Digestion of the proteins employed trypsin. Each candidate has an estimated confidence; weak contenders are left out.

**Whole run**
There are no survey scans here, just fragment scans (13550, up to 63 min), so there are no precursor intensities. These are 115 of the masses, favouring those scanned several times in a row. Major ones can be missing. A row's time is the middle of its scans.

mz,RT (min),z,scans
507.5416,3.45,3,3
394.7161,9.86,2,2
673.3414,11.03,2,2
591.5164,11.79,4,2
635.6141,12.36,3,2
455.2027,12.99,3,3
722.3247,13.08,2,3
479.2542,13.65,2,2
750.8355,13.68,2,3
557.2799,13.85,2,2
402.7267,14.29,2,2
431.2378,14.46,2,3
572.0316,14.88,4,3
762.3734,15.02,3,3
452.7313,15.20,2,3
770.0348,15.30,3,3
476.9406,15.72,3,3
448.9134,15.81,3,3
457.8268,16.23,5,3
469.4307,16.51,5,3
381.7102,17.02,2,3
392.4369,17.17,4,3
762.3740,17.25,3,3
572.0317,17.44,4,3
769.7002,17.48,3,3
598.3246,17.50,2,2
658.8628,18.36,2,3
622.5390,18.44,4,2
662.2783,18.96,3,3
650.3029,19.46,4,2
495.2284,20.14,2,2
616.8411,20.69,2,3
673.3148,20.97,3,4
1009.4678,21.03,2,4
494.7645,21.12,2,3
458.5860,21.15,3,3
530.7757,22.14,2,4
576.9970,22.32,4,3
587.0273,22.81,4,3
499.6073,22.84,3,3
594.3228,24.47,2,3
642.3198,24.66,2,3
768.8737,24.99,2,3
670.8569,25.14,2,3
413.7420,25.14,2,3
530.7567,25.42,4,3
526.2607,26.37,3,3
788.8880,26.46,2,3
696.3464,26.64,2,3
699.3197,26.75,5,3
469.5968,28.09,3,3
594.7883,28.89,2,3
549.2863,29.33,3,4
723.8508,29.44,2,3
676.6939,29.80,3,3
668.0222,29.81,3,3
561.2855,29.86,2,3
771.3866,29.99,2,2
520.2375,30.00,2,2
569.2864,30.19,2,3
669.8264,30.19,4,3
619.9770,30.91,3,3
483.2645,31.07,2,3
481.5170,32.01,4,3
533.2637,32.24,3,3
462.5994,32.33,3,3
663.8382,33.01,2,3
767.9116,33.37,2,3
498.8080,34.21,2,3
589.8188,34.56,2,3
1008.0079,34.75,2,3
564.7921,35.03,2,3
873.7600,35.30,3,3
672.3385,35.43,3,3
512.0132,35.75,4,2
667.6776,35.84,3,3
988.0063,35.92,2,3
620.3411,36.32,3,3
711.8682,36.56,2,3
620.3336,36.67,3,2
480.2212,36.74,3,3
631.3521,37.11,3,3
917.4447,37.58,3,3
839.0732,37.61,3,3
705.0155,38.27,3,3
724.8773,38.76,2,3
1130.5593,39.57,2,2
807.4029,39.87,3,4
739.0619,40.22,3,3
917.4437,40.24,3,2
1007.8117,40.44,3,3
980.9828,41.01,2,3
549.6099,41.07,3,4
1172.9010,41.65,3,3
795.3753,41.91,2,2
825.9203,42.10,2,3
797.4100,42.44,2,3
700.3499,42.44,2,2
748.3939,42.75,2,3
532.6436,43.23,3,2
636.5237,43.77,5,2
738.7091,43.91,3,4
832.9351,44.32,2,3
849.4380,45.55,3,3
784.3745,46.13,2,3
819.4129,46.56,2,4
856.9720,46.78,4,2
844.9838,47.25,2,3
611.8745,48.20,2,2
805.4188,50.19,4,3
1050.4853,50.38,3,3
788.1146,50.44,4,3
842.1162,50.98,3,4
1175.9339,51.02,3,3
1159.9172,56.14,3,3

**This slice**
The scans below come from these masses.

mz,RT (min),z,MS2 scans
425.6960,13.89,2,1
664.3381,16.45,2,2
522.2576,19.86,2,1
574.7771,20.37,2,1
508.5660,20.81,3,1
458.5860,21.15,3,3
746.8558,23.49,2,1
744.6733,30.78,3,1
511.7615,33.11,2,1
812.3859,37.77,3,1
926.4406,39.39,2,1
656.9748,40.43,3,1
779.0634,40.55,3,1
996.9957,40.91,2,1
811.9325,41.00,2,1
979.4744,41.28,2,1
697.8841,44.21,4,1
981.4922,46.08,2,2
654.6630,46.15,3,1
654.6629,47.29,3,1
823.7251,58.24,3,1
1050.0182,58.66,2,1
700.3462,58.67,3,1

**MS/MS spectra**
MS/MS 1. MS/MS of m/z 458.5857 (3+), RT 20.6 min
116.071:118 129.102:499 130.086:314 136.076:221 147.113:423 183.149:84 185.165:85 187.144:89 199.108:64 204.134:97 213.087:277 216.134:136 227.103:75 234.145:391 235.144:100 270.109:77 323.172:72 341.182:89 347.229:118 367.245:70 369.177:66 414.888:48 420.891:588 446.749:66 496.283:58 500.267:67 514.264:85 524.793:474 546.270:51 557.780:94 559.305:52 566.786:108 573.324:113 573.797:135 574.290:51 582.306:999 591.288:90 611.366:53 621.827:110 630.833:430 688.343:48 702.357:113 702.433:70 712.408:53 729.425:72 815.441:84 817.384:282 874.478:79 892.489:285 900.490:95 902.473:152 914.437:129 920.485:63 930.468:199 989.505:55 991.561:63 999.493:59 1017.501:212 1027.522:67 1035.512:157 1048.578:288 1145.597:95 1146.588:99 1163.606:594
Top hit: IPN(deam)GVYRPELSK (0.99)
Fragment annotation: 582.306 y10++; 1163.606 y10; 420.891 y11+++; 129.102 y1-H2O; 524.793 y9++; 630.833 y11++; 147.113 y1; 234.145 y2; 130.086 y1-NH3; 1048.578 y9; 892.489 y7; 213.087 internal PN(deam); 136.076 Imm-Y; 216.134 y2-H2O; 573.797 y10-NH3++; 347.229 y3; 573.324 y5; 621.827 y11-H2O++; 1146.588 y10-NH3; 1145.597 y10-H2O; 514.264 b9++; 183.149 a2; 874.478 y7-H2O; 270.109 internal PN(deam)G; 227.103 internal PE; 729.425 y6; 1027.522 b9; 369.177 internal PN(deam)GV; 446.749 y7++; 199.108 internal PE-CO; 991.561 y8; 496.283 y8++; 546.270 internal YRPE; 688.343 internal PN(deam)GVYR

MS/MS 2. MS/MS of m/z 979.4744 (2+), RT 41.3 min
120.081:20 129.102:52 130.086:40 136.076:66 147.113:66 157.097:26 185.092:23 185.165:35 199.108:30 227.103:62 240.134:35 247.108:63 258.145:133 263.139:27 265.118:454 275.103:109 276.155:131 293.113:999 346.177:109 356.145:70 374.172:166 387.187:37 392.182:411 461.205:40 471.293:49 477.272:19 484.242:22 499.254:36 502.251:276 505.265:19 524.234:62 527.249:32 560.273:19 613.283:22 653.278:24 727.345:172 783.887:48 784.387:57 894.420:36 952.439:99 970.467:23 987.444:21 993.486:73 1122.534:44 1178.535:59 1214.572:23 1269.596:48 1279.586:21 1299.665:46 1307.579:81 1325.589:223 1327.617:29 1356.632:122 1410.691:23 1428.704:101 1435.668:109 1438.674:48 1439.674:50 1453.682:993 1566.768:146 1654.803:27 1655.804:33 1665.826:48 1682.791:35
Top hit: EYVLPSFEVQLEPEEK, carrying a sodium ion in place of a proton (+21.982 Da) at an undetermined site (0.90)
Fragment annotation: 293.113 b2; 1453.682 y12; 265.118 a2; 392.182 b3; 502.251 y4; 727.345 y12++; 374.172 b3-H2O; 1566.768 y13; 258.145 y2-H2O; 276.155 y2; 1356.632 y11; 1435.668 y12-H2O; 275.103 b2-H2O; 356.145 internal EPE; 147.113 y1; 136.076 Imm-Y; 227.103 internal EP; 784.387 y13++ 13C; 129.102 y1-H2O; 1439.674 b12-NH3; 1665.826 y14; 1438.674 b12-H2O; 1269.596 y10; 783.887 y13++; 1122.534 y9; 130.086 y1-NH3; 387.187 y3-H2O; 1682.791 b14; 1655.804 a14 13C; 199.108 internal EP-CO; 1654.803 a14; 263.139 internal YV; 157.097 internal PS-CO; 185.092 internal PS; 970.467 precursor-H2O++; 1214.572 b10; 484.242 y4-H2O; 613.283 y5-H2O; 987.444 b8; 120.081 Imm-F; 477.272 a4; 505.265 b4

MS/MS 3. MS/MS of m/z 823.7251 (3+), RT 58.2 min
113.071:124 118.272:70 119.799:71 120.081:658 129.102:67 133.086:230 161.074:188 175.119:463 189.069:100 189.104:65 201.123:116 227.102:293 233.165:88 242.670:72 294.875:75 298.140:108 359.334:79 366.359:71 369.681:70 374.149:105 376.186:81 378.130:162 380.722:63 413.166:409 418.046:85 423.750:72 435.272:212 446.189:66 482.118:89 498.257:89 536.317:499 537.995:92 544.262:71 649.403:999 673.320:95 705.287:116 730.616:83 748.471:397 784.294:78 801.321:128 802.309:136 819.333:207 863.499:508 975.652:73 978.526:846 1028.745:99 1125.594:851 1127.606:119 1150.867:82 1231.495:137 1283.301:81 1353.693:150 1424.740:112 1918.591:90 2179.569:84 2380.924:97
Top hit: GMGQTETNPEADLFDDVITFIR (0.99)
Fragment annotation: 649.403 y5; 1125.594 y9; 978.526 y8; 120.081 Imm-F; 863.499 y7; 536.317 y4; 175.119 y1; 413.166 internal PEAD; 748.471 y6; 227.102 internal PE; 435.272 y3; 819.333 b8; 161.074 a2; 378.130 internal FDD; 1231.495 b12; 802.309 b8-NH3; 801.321 b8-H2O; 705.287 b7; 1424.740 y12; 298.140 internal PEA; 374.149 b4; 189.069 b2; 673.320 internal PEADLF; 376.186 internal DLF; 446.189 internal TETN

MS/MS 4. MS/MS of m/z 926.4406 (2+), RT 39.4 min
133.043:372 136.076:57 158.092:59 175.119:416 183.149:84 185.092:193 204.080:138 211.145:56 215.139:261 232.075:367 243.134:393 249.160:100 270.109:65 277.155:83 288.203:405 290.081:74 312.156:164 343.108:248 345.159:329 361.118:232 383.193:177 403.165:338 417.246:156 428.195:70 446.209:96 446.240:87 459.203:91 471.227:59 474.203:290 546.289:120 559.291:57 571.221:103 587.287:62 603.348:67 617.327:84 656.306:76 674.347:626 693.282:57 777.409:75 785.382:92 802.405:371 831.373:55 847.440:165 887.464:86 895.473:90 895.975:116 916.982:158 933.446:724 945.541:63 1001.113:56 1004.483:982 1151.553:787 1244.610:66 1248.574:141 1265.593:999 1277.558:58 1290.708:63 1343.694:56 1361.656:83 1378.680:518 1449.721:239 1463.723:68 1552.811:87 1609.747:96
Top hit: IEC(cam)ALNFAMQGAEEIR (0.99)
Fragment annotation: 1265.593 y11; 1004.483 y9; 1151.553 y10; 933.446 y8; 674.347 y6; 1378.680 y12; 175.119 y1; 288.203 y2; 243.134 b2; 133.043 Imm-C(cam); 802.405 y7; 232.075 internal C(cam)A; 403.165 b3; 345.159 internal C(cam)AL; 474.203 b4; 215.139 a2; 343.108 internal EC(cam)A-H2O; 1449.721 y13; 361.118 internal EC(cam)A; 417.246 y3; 1248.574 y11-NH3; 204.080 internal C(cam)A-CO; 546.289 y4; 446.209 a4; 1609.747 y14; 785.382 y7-NH3; 459.203 internal C(cam)ALN; 446.240 internal ALNF; 617.327 y5; 1361.656 y12-NH3; 290.081 internal EC(cam); 587.287 b5; 158.092 y1-NH3; 559.291 a5; 831.373 b7-NH3

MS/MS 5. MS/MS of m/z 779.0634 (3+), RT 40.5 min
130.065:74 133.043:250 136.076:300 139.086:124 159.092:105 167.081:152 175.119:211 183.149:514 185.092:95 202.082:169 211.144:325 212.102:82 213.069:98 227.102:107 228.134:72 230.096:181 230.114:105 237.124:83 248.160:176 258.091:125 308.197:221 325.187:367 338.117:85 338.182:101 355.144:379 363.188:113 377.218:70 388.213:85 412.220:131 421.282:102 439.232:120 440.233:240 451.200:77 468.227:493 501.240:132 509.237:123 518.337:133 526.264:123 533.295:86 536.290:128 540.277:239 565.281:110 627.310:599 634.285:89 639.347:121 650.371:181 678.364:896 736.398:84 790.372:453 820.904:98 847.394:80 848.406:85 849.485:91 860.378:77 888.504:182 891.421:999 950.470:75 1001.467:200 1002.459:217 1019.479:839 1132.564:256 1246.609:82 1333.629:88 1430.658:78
Top hit: C(cam)PPLPLPLNSNLQTYSTTYR (0.99)
Fragment annotation: 891.421 y7; 678.364 b6; 1019.479 y8; 627.310 y5; 183.149 internal PL-CO; 468.227 b4; 790.372 y6; 355.144 b3; 325.187 internal PLN; 211.144 internal PL; 136.076 Imm-Y; 1132.564 y9; 133.043 a1; 440.233 a4; 540.277 y4; 308.197 internal PPL; 1002.459 y8-NH3; 175.119 y1; 1001.467 y8-H2O; 888.504 b8; 650.371 a6; 230.096 a2; 202.082 internal NS; 518.337 internal PPLPL; 501.240 y8-H2O++; 412.220 internal PLNS; 258.091 b2; 526.264 internal PLNSN; 639.347 internal PLNSNL; 439.232 y3; 565.281 b5; 230.114 internal QT; 421.282 internal PLPL; 338.182 y2; 820.904 y14-NH3++; 1333.629 y11; 212.102 internal QT-H2O; 1246.609 y10; 1430.658 y12-NH3; 228.134 internal LN

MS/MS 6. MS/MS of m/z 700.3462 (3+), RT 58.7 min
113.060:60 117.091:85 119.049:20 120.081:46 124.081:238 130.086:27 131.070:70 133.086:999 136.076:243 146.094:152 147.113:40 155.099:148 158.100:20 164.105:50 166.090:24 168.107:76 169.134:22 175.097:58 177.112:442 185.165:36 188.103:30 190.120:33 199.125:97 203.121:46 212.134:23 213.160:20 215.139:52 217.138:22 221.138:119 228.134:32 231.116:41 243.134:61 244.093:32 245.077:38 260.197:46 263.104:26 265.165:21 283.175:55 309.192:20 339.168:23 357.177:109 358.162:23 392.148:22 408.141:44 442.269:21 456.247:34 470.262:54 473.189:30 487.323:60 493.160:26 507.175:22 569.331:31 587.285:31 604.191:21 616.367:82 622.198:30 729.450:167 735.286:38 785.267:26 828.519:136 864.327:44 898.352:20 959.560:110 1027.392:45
Top hit: LEDDFDEYIMVIENIIK (0.99)
Fragment annotation: 136.076 Imm-Y; 729.450 y6; 828.519 y7; 959.560 y8; 357.177 internal IEN; 616.367 y5; 243.134 b2; 487.323 y4; 470.262 internal IENI; 215.139 a2; 120.081 Imm-F; 260.197 y2; 1027.392 b8; 408.141 internal DEY; 864.327 b7; 147.113 y1; 735.286 b6; 456.247 internal VIEN; 473.189 b4; 130.086 y1-NH3; 493.160 internal DDFD; 358.162 b3; 339.168 internal IEN-H2O; 392.148 internal FDE; 507.175 internal EDDF

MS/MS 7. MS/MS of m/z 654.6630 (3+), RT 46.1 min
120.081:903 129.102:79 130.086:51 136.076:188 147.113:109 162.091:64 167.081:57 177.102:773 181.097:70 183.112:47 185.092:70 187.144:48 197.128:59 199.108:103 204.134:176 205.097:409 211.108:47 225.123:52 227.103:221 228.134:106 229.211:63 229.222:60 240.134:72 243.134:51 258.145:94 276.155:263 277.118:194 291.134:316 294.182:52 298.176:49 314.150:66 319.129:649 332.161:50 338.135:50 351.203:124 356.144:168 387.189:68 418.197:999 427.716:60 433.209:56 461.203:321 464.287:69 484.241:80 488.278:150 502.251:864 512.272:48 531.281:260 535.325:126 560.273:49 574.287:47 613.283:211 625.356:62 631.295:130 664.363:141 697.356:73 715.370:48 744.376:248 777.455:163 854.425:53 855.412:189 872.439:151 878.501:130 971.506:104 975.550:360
Against scan 2, this peptide measures about 4.03 Da heavier. Shared peaks include that scan's y1, y2 and y4.
Top hit: (+26)-EYVLPSFEVQLEPEEK (0.90)
Fragment annotation: 418.197 b3; 120.081 Imm-F; 502.251 y4; 319.129 b2; 461.203 internal PSFE; 291.134 a2; 276.155 y2; 531.281 b4; 744.376 y6; 227.103 internal EP; 613.283 y5-H2O; 277.118 internal FE; 855.412 y7-NH3; 136.076 Imm-Y; 356.144 internal EPE; 872.439 y7; 631.295 y5; 147.113 y1; 228.134 internal VQ; 971.506 y8; 199.108 internal EP-CO; 258.145 y2-H2O; 484.241 y4-H2O; 129.102 y1-H2O; 697.356 b6-H2O; 185.092 internal PS; 387.189 y3-H2O; 314.150 internal PSF-H2O; 427.716 y7-H2O++; 167.081 internal PS-H2O; 854.425 y7-H2O; 225.123 internal LE-H2O; 243.134 internal LE; 130.086 y1-NH3; 338.135 internal EPE-H2O; 332.161 internal PSF; 298.176 internal LPS; 560.273 internal PSFEV; 715.370 b6

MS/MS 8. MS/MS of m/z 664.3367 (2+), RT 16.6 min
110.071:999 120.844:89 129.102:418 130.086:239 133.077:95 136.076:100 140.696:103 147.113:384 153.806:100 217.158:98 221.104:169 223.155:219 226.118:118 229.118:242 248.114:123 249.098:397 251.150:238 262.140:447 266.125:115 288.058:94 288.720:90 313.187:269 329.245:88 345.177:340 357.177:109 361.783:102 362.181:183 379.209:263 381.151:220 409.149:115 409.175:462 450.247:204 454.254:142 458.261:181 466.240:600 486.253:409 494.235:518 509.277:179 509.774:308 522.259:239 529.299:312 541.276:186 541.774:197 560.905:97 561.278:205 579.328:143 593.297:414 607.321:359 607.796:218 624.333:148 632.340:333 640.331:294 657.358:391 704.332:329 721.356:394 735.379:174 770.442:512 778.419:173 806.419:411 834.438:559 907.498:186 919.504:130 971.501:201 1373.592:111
Top hit: IDQHIQALM(ox)DK (0.99)
Fragment annotation: 110.071 Imm-H; 466.240 a4; 834.438 y7; 494.235 b4; 770.442 y7-CH4SO; 409.175 y3; 262.140 y2; 129.102 y1-H2O; 593.297 y5; 806.419 b7; 486.253 y8++; 721.356 y6; 657.358 y6-CH4SO; 147.113 y1; 607.321 b5; 345.177 y3-CH4SO; 632.340 precursor-CH4SO++; 704.332 y6-NH3; 529.299 y5-CH4SO; 313.187 internal IQA; 379.209 internal QHI; 229.118 b2; 522.259 y4; 130.086 y1-NH3; 251.150 internal HI; 381.151 internal DQH; 223.155 internal HI-CO; 607.796 y10++; 450.247 internal HIQA; 971.501 y8; 541.774 y9-NH3++; 907.498 y8-CH4SO; 541.276 y9-H2O++; 458.261 y4-CH4SO; 735.379 b6; 778.419 a7; 579.328 a5; 454.254 y8-CH4SO++; 919.504 b8; 266.125 internal QH; 357.177 b3

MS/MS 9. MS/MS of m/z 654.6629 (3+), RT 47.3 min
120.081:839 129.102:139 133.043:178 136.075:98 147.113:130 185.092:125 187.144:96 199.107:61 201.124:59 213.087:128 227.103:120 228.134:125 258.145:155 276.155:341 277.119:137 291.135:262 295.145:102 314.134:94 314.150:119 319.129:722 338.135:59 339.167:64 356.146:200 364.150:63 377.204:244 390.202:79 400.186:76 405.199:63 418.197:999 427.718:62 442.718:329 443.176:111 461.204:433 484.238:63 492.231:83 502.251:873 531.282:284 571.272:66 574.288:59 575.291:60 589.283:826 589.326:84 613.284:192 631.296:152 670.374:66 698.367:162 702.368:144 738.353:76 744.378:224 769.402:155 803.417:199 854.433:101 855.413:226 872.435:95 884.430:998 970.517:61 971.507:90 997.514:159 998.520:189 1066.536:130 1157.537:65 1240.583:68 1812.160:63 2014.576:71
Same precursor as scan 7. Recurring here: scan 7's b4, y1, y2, y4, y5, y6, y7 and y8.
Top hit: (+26)-EYVLPSFEVQLEPEEK (0.90)
Fragment annotation: 418.197 b3; 502.251 y4; 120.081 Imm-F; 319.129 b2; 461.204 internal PSFE; 276.155 y2; 531.282 b4; 291.135 a2; 855.413 y7-NH3; 744.378 y6; 356.146 internal EPE; 613.284 y5-H2O; 258.145 y2-H2O; 631.296 y5; 129.102 y1-H2O; 277.119 internal FE; 147.113 y1; 228.134 internal VQ; 185.092 internal PS; 227.103 internal EP; 854.433 y7-H2O; 136.075 Imm-Y; 872.435 y7; 971.507 y8; 390.202 a3; 400.186 b3-H2O; 484.238 y4-H2O; 364.150 internal SFE; 405.199 y3; 427.718 y7-H2O++; 199.107 internal EP-CO; 338.135 internal EPE-H2O

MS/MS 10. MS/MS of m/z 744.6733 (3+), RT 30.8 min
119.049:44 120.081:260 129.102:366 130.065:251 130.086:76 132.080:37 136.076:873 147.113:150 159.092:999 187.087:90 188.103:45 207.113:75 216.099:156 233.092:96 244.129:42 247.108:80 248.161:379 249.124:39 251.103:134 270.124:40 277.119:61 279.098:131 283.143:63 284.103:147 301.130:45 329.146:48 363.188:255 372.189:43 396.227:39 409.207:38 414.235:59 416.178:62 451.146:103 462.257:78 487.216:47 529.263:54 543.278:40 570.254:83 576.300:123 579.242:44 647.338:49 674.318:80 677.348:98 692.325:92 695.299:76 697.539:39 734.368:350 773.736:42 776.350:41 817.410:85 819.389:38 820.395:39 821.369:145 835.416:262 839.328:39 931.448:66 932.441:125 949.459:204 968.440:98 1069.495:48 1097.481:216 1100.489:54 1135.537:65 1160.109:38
Top hit: YDGDKIEFEWNTGTNVDTK (0.99)
Fragment annotation: 159.092 Imm-W; 136.076 Imm-Y; 248.161 y2; 129.102 y1-H2O; 734.368 y7; 835.416 y8; 120.081 Imm-F; 363.188 y3; 1097.481 b9; 949.459 y9; 216.099 internal NT; 147.113 y1; 821.369 b7; 251.103 a2; 279.098 b2; 932.441 y9-NH3; 576.300 y5; 451.146 b4; 968.440 b8; 677.348 y6; 692.325 b6; 817.410 y8-H2O; 674.318 b6-H2O; 462.257 y4; 130.086 y1-NH3; 931.448 y9-H2O; 1135.537 y10; 416.178 internal DGDK; 277.119 internal EF; 414.235 internal GDKI; 329.146 internal NVD; 301.130 internal WN; 188.103 internal NT-CO; 579.242 b5; 372.189 internal GTNV; 244.129 internal DK; 249.124 internal EF-CO; 409.207 y8-H2O++

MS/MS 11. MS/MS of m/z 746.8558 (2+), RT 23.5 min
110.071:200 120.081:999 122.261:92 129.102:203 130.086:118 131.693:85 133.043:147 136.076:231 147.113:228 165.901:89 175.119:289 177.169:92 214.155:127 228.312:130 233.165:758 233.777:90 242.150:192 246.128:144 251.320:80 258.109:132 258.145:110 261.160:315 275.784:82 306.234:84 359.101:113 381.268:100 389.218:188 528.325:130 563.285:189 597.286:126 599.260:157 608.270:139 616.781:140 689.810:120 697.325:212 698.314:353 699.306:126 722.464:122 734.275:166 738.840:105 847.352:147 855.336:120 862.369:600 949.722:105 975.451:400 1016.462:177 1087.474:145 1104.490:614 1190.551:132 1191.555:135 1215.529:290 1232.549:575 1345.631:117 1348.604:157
Top hit: unassigned

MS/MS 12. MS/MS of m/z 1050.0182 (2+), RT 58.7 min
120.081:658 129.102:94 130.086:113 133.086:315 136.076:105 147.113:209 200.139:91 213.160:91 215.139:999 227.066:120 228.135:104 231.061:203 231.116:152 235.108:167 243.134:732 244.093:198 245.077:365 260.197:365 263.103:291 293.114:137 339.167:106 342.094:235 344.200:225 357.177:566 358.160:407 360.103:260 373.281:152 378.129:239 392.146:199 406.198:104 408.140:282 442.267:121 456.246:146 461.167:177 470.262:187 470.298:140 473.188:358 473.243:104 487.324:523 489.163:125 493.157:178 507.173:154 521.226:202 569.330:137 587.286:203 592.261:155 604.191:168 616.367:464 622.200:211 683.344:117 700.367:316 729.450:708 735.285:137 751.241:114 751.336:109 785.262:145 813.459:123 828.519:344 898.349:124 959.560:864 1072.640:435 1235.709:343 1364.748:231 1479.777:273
Same neutral mass as scan 6, in a different charge state and at about the same time. The peaks in common include scan 6's b6, y1, y2, y4, y5, y6, y7 and y8.
Top hit: LEDDFDEYIMVIENIIK (0.99)
Fragment annotation: 215.139 a2; 959.560 y8; 243.134 b2; 729.450 y6; 120.081 Imm-F; 357.177 internal IEN; 487.324 y4; 616.367 y5; 1072.640 y9; 358.160 b3; 260.197 y2; 245.077 internal ED; 473.188 b4; 828.519 y7; 1235.709 y10; 263.103 internal DF; 408.140 internal DEY; 1479.777 y12; 360.103 internal EDD; 378.129 internal DDF; 342.094 internal EDD-H2O; 1364.748 y11; 344.200 internal IMV; 147.113 y1; 231.061 internal DD; 521.226 internal DEYI; 392.146 internal FDE; 244.093 internal EN; 470.262 internal IENI; 493.157 internal DDFD; 235.108 internal DF-CO; 507.173 internal EDDF; 231.116 internal MV; 373.281 y3; 456.246 internal VIEN; 470.298 y4-NH3; 735.285 b6; 293.114 internal EY; 227.066 internal ED-H2O; 130.086 y1-NH3; 339.167 internal IEN-H2O; 136.076 Imm-Y; 406.198 internal EYI; 228.135 internal NI; 473.243 internal MVIE; 129.102 y1-H2O; 200.139 internal NI-CO; 213.160 internal VI

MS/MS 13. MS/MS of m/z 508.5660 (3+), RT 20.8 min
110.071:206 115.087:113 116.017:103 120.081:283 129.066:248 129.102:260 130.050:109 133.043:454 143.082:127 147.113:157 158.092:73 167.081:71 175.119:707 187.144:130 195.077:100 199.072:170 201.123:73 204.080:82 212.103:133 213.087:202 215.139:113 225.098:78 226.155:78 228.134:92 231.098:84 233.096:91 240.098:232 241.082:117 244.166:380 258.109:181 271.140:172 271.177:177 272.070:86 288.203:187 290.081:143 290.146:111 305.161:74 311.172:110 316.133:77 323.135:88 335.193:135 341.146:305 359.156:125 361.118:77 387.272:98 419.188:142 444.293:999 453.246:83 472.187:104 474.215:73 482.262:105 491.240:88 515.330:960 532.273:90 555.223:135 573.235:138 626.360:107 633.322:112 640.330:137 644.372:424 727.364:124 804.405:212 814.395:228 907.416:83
Top hit: EQTMTEC(cam)EAGVLR (0.99)
Fragment annotation: 444.293 y4; 515.330 y5; 175.119 y1; 133.043 Imm-C(cam); 644.372 y6; 341.146 b3-H2O; 129.066 internal AG; 240.098 b2-H2O; 804.405 y7; 213.087 internal TE-H2O; 288.203 y2; 258.109 b2; 271.177 y2-NH3; 290.081 internal EC(cam); 573.235 b5-H2O; 359.156 b3; 241.082 b2-NH3; 626.360 y6-H2O; 472.187 b4-H2O; 387.272 y3; 228.134 internal AGV; 233.096 internal TM; 272.070 internal EC(cam)-H2O; 231.098 internal TE; 158.092 y1-NH3
Likely co-fragmented peptide: C(cam)AEENC(cam)FMHHTEKEVTLEDR [z=5] - 290.146 y2; 361.118 b3; 419.188 y3; 532.273 y4; 633.322 y5

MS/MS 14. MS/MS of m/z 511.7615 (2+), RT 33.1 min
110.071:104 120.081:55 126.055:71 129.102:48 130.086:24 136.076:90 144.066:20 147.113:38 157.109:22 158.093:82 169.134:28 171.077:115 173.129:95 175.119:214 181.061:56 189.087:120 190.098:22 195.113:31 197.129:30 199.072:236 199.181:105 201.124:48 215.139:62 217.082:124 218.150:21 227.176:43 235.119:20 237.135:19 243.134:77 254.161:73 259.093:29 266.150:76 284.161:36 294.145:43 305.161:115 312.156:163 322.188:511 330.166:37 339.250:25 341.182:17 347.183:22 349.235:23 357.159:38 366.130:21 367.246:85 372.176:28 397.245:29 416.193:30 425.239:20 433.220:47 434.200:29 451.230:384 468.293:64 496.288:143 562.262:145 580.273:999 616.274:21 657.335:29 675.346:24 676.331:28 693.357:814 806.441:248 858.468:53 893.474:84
Top hit: ESLLEEFR (0.99)
Fragment annotation: 580.273 y4; 693.357 y5; 322.188 y2; 451.230 y3; 806.441 y6; 199.072 b2-H2O; 175.119 y1; 312.156 b3-H2O; 562.262 y4-H2O; 217.082 b2; 189.087 a2; 305.161 y2-NH3; 199.181 internal LL-CO; 173.129 internal SL-CO; 893.474 y7; 158.093 y1-NH3; 243.134 internal LE; 215.139 internal LE-CO; 120.081 Imm-F; 201.124 internal SL; 433.220 y3-H2O; 227.176 internal LL; 330.166 b3; 434.200 y3-NH3; 259.093 internal EE; 676.331 y5-NH3; 372.176 internal LEE; 675.346 y5-H2O; 347.183 y5++; 157.109 y1-H2O; 425.239 b4-H2O

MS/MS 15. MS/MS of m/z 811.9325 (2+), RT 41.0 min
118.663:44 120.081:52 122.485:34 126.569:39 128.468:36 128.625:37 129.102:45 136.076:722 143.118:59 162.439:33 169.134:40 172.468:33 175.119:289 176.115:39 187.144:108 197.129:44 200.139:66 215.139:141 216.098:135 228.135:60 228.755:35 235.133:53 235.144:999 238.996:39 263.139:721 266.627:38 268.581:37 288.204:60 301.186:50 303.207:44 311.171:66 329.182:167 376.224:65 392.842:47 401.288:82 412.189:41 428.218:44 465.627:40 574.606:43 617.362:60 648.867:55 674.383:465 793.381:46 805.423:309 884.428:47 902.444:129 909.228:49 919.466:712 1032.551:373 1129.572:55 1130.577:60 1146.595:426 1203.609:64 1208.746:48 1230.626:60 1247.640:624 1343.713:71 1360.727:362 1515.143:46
Top hit: YVLTNLNMGSELLR (0.99)
Fragment annotation: 235.144 a2; 136.076 Imm-Y; 263.139 b2; 919.466 y8; 1247.640 y11; 674.383 y6; 1146.595 y10; 1032.551 y9; 1360.727 y12; 805.423 y7; 175.119 y1; 329.182 internal LTN; 215.139 internal LT; 216.098 internal TN; 902.444 y8-NH3; 187.144 internal LT-CO; 401.288 y3; 311.171 internal LTN-H2O; 200.139 internal NL-CO; 376.224 b3; 1230.626 y11-NH3; 288.204 y2; 228.135 internal NL; 1130.577 y10-NH3 13C; 617.362 y5; 1129.572 y10-NH3; 197.129 internal LT-H2O

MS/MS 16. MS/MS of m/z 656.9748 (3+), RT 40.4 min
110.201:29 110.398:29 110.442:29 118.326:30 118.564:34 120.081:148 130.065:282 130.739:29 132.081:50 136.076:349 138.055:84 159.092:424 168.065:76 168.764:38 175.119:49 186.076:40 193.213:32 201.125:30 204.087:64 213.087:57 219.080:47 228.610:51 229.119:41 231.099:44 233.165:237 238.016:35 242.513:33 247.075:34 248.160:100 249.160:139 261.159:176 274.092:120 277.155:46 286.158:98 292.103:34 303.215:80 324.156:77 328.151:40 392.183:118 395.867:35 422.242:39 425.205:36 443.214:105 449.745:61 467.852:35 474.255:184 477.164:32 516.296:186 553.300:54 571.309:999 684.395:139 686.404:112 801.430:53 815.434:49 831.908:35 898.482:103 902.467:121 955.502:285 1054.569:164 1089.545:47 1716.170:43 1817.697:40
Top hit: YLDMTEQWSMLPPETK (0.99)
Fragment annotation: 571.309 y5; 159.092 Imm-W; 136.076 Imm-Y; 474.255 y4; 684.395 y6; 249.160 a2; 902.467 y8; 392.183 b3; 248.160 y2; 286.158 y5++; 324.156 internal PPE; 213.087 internal TE-H2O; 553.300 y5-H2O; 815.434 y7; 219.080 internal SM; 277.155 b2; 231.099 internal TE; 229.119 y4-NH3++; 328.151 internal PET; 425.205 internal PPET; 247.075 internal DM; 477.164 internal DMTE
Likely co-fragmented peptide: FLVGPDGIPIMR [z=2] - 175.119 y1; 261.159 b2; 516.296 y4; 686.404 y6; 801.430 y7; 898.482 y8; 955.502 y9; 1054.569 y10

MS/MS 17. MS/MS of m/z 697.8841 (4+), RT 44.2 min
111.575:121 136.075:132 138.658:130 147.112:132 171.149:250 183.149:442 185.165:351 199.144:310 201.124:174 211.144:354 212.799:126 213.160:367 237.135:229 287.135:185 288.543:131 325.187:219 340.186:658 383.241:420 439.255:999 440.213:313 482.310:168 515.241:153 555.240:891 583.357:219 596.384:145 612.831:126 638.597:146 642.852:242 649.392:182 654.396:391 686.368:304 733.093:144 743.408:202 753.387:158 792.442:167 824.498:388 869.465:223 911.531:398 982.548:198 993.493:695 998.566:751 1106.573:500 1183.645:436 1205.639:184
Top hit: PIEVPLNDDLVVLSTGQSSGLATVHVK (0.99)
Fragment annotation: 439.255 b4; 555.240 internal PLNDD; 998.566 y10; 993.493 b9; 340.186 b3; 1106.573 b10; 183.149 a2; 1183.645 y12; 383.241 y3; 911.531 y9; 654.396 y6; 824.498 y8; 213.160 internal LV; 211.144 b2; 185.165 internal LV-CO; 440.213 internal PLND; 199.144 internal VV; 686.368 y14++; 171.149 internal VV-CO; 642.852 y13++; 237.135 internal VH; 325.187 internal PLN; 583.357 y5; 287.135 internal TGQ; 1205.639 b11; 649.392 b6; 201.124 internal LS; 482.310 y4; 792.442 y16++; 147.112 y1

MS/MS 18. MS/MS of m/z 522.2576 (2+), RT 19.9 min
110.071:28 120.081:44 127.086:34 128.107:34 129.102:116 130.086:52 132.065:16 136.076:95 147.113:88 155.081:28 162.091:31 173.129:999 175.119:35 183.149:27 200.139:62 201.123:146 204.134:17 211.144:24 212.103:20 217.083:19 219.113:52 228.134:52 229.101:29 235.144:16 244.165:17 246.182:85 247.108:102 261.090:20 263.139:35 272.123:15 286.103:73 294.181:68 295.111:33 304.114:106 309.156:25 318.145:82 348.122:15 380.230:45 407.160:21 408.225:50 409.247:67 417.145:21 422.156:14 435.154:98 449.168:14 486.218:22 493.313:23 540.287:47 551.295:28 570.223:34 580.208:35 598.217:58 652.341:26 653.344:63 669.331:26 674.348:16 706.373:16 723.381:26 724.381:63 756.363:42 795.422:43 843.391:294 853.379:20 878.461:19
Top hit: SLSSEMYVK (0.99)
Fragment annotation: 173.129 a2; 843.391 y7; 201.123 b2; 129.102 y1-H2O; 304.114 internal SSE; 435.154 internal SSEM; 136.076 Imm-Y; 147.113 y1; 246.182 y2; 286.103 internal SSE-H2O; 409.247 y3; 130.086 y1-NH3; 540.287 y4; 756.363 y6; 263.139 internal YV; 295.111 internal MY; 669.331 y5; 486.218 b5-H2O; 261.090 internal EM; 217.083 internal SE; 235.144 internal YV-CO; 348.122 internal SEM

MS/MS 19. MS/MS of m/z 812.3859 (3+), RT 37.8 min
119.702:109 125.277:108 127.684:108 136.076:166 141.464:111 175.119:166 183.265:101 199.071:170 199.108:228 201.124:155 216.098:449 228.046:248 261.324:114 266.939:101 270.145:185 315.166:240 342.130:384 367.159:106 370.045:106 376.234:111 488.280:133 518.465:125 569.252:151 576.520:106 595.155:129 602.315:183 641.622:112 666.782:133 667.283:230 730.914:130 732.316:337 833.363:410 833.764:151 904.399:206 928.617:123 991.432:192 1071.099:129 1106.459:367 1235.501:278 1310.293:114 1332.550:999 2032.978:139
Top hit: SQVSLSLSSLTPEDSATYYC(cam)AR (0.99)
Fragment annotation: 1332.550 y11; 216.098 b2; 833.363 y6; 342.130 internal PED; 1106.459 y9; 732.316 y5; 1235.501 y10; 315.166 b3; 199.108 internal TP; 904.399 y7; 991.432 y8; 602.315 b6; 199.071 b2-NH3; 136.076 Imm-Y; 175.119 y1; 201.124 internal SL; 569.252 y4; 666.782 y11++

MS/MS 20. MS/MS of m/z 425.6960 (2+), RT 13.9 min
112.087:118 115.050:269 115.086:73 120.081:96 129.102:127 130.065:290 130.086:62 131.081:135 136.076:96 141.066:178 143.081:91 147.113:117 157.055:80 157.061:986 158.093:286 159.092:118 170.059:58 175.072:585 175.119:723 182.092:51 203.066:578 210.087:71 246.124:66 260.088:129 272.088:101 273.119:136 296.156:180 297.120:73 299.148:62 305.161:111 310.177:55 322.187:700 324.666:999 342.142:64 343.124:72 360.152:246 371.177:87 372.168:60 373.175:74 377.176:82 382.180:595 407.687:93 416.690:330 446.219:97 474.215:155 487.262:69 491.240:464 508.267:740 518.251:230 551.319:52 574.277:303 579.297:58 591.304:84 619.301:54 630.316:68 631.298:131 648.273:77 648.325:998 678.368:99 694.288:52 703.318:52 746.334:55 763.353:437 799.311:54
Top hit: SDGT(-h2o)WFR (0.90)
Fragment annotation: 324.666 y5++; 648.325 y5; 508.267 y3; 175.119 y1; 322.187 y2; 382.180 y6++; 175.072 a2; 203.066 b2; 491.240 y3-NH3; 763.353 y6; 416.690 precursor-H2O++; 574.277 y4-NH3; 158.093 y1-NH3; 296.156 y4++; 141.066 internal GT(-h2o); 474.215 internal GT(-h2o)WF; 631.298 y5-NH3; 260.088 b3; 112.087 Imm-R-NH3; 159.092 Imm-W; 305.161 y2-NH3; 120.081 Imm-F; 591.304 y4; 373.175 y6-H2O++; 343.124 b4; 630.316 y5-H2O

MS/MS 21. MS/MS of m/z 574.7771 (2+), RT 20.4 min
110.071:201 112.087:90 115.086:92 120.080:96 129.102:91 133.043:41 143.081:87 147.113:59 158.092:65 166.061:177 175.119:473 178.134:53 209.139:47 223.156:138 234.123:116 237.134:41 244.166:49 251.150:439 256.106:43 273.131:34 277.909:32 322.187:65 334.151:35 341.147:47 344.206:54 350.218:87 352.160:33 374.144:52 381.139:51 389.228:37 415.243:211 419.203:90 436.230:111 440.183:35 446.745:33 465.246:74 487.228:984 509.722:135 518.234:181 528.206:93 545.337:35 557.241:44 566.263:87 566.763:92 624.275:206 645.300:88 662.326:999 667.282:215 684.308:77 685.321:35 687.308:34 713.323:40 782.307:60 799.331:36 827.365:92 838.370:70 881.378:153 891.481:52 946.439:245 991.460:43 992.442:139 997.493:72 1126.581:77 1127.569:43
Top hit: LHVDPENFR + a sodium ion in place of a proton (+21.982 Da) (site open) (0.90)
Fragment annotation: 662.326 y5; 487.228 b4; 175.119 y1; 251.150 b2; 110.071 Imm-H; 518.234 y8++; 881.378 y7-NH3; 223.156 a2; 509.722 y8-NH3++; 436.230 y3; 120.080 Imm-F; 566.763 precursor-NH3++ 13C; 827.365 b7; 419.203 y3-NH3; 112.087 Imm-R-NH3; 645.300 y5-NH3; 350.218 b3; 566.263 precursor-NH3++; 322.187 y2; 158.092 y1-NH3; 782.307 y6-NH3; 374.144 internal HVD(na); 209.139 internal HV-CO; 341.147 internal PEN; 237.134 internal HV; 713.323 b6; 799.331 y6

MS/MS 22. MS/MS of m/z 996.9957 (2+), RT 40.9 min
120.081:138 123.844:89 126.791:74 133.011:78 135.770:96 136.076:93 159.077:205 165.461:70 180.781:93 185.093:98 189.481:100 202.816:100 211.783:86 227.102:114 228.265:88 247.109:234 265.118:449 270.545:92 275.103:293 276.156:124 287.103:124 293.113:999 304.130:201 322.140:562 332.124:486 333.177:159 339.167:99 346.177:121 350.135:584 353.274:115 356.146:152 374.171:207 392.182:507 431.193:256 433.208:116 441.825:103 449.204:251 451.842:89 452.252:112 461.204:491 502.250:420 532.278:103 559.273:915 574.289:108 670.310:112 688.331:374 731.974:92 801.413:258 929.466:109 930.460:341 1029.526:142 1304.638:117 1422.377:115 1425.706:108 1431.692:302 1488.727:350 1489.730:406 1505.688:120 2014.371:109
Top hit: EYVLPSFEVQLEPEE(cam)K (0.25); EYVLPSFEVQLEPE(cam)EK (0.25); EYVLPSFEVQLE(cam)PEEK (0.20)
Fragment annotation (first sequence): 293.113 b2; 559.273 y4; 392.182 b3; 461.204 internal PSFE; 265.118 a2; 1489.730 y12 13C; 688.331 internal PSFEVQ; 1488.727 y12; 275.103 b2-H2O; 374.171 b3-H2O; 333.177 y2; 356.146 internal EPE; 120.081 Imm-F; 1304.638 y10; 670.310 y5-H2O; 929.466 y7; 136.076 Imm-Y

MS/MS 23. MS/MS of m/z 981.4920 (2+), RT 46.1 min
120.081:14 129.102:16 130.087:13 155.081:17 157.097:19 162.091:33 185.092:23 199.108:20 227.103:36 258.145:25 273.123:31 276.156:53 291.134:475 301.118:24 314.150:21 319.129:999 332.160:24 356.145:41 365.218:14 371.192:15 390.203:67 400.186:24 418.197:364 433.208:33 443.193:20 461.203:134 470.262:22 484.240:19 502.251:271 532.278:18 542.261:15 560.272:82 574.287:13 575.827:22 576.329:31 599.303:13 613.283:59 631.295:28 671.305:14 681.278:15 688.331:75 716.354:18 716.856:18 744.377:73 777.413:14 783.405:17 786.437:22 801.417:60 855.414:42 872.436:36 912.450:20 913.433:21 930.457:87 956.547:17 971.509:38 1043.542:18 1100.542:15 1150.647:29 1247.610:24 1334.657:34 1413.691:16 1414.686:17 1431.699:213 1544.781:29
Same neutral mass as scan 7, at another charge and at about the same time. Recurring here: scan 7's b2, b3, y2, y4, y5, y6, y7 and y8.
Top hit: (+26)-EYVLPSFEVQLEPEEK (0.90)
Fragment annotation: 319.129 b2; 291.134 a2; 418.197 b3; 502.251 y4; 1431.699 y12; 461.203 internal PSFE; 560.272 internal PSFEV; 688.331 internal PSFEVQ; 744.377 y6; 390.203 a3; 613.283 y5-H2O; 276.156 y2; 855.414 y7-NH3; 356.145 internal EPE; 971.509 y8; 872.436 y7; 227.103 internal EP; 1334.657 y11; 1544.781 y13; 631.295 y5; 258.145 y2-H2O; 332.160 internal PSF; 301.118 b2-H2O; 1247.610 y10; 400.186 b3-H2O; 185.092 internal PS; 470.262 internal EVQL; 314.150 internal PSF-H2O; 199.108 internal EP-CO; 157.097 internal PS-CO; 484.240 y4-H2O; 716.856 y12++ 13C; 716.354 y12++; 1414.686 y12-NH3; 1413.691 y12-H2O; 129.102 y1-H2O; 371.192 internal QLE; 1100.542 y9; 542.261 y9-NH3++; 120.081 Imm-F; 130.087 y1-NH3

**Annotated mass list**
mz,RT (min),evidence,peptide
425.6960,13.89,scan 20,SDGT(-h2o)WFR
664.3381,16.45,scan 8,IDQHIQALM(ox)DK
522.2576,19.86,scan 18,SLSSEMYVK
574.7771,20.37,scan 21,LHVDPENFR with a sodium ion in place of a proton (+21.982 Da) (unlocalised)
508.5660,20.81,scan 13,EQTMTEC(cam)EAGVLR
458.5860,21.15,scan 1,IPN(deam)GVYRPELSK
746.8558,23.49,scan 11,not assigned
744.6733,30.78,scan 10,YDGDKIEFEWNTGTNVDTK
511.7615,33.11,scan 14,ESLLEEFR
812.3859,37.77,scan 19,SQVSLSLSSLTPEDSATYYC(cam)AR
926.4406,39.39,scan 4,IEC(cam)ALNFAMQGAEEIR
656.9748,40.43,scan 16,YLDMTEQWSMLPPETK
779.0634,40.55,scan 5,C(cam)PPLPLPLNSNLQTYSTTYR
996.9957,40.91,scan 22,EYVLPSFEVQLEPEE(cam)K (only a guess)
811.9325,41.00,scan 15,YVLTNLNMGSELLR
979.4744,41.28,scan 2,"EYVLPSFEVQLEPEEK, carrying a sodium ion in place of a proton (+21.982 Da) at an undetermined site"
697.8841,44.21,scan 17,PIEVPLNDDLVVLSTGQSSGLATVHVK
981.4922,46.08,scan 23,(+26)-EYVLPSFEVQLEPEEK
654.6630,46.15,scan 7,(+26)-EYVLPSFEVQLEPEEK
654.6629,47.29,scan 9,(+26)-EYVLPSFEVQLEPEEK
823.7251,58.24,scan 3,GMGQTETNPEADLFDDVITFIR
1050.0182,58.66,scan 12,LEDDFDEYIMVIENIIK
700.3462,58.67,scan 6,LEDDFDEYIMVIENIIK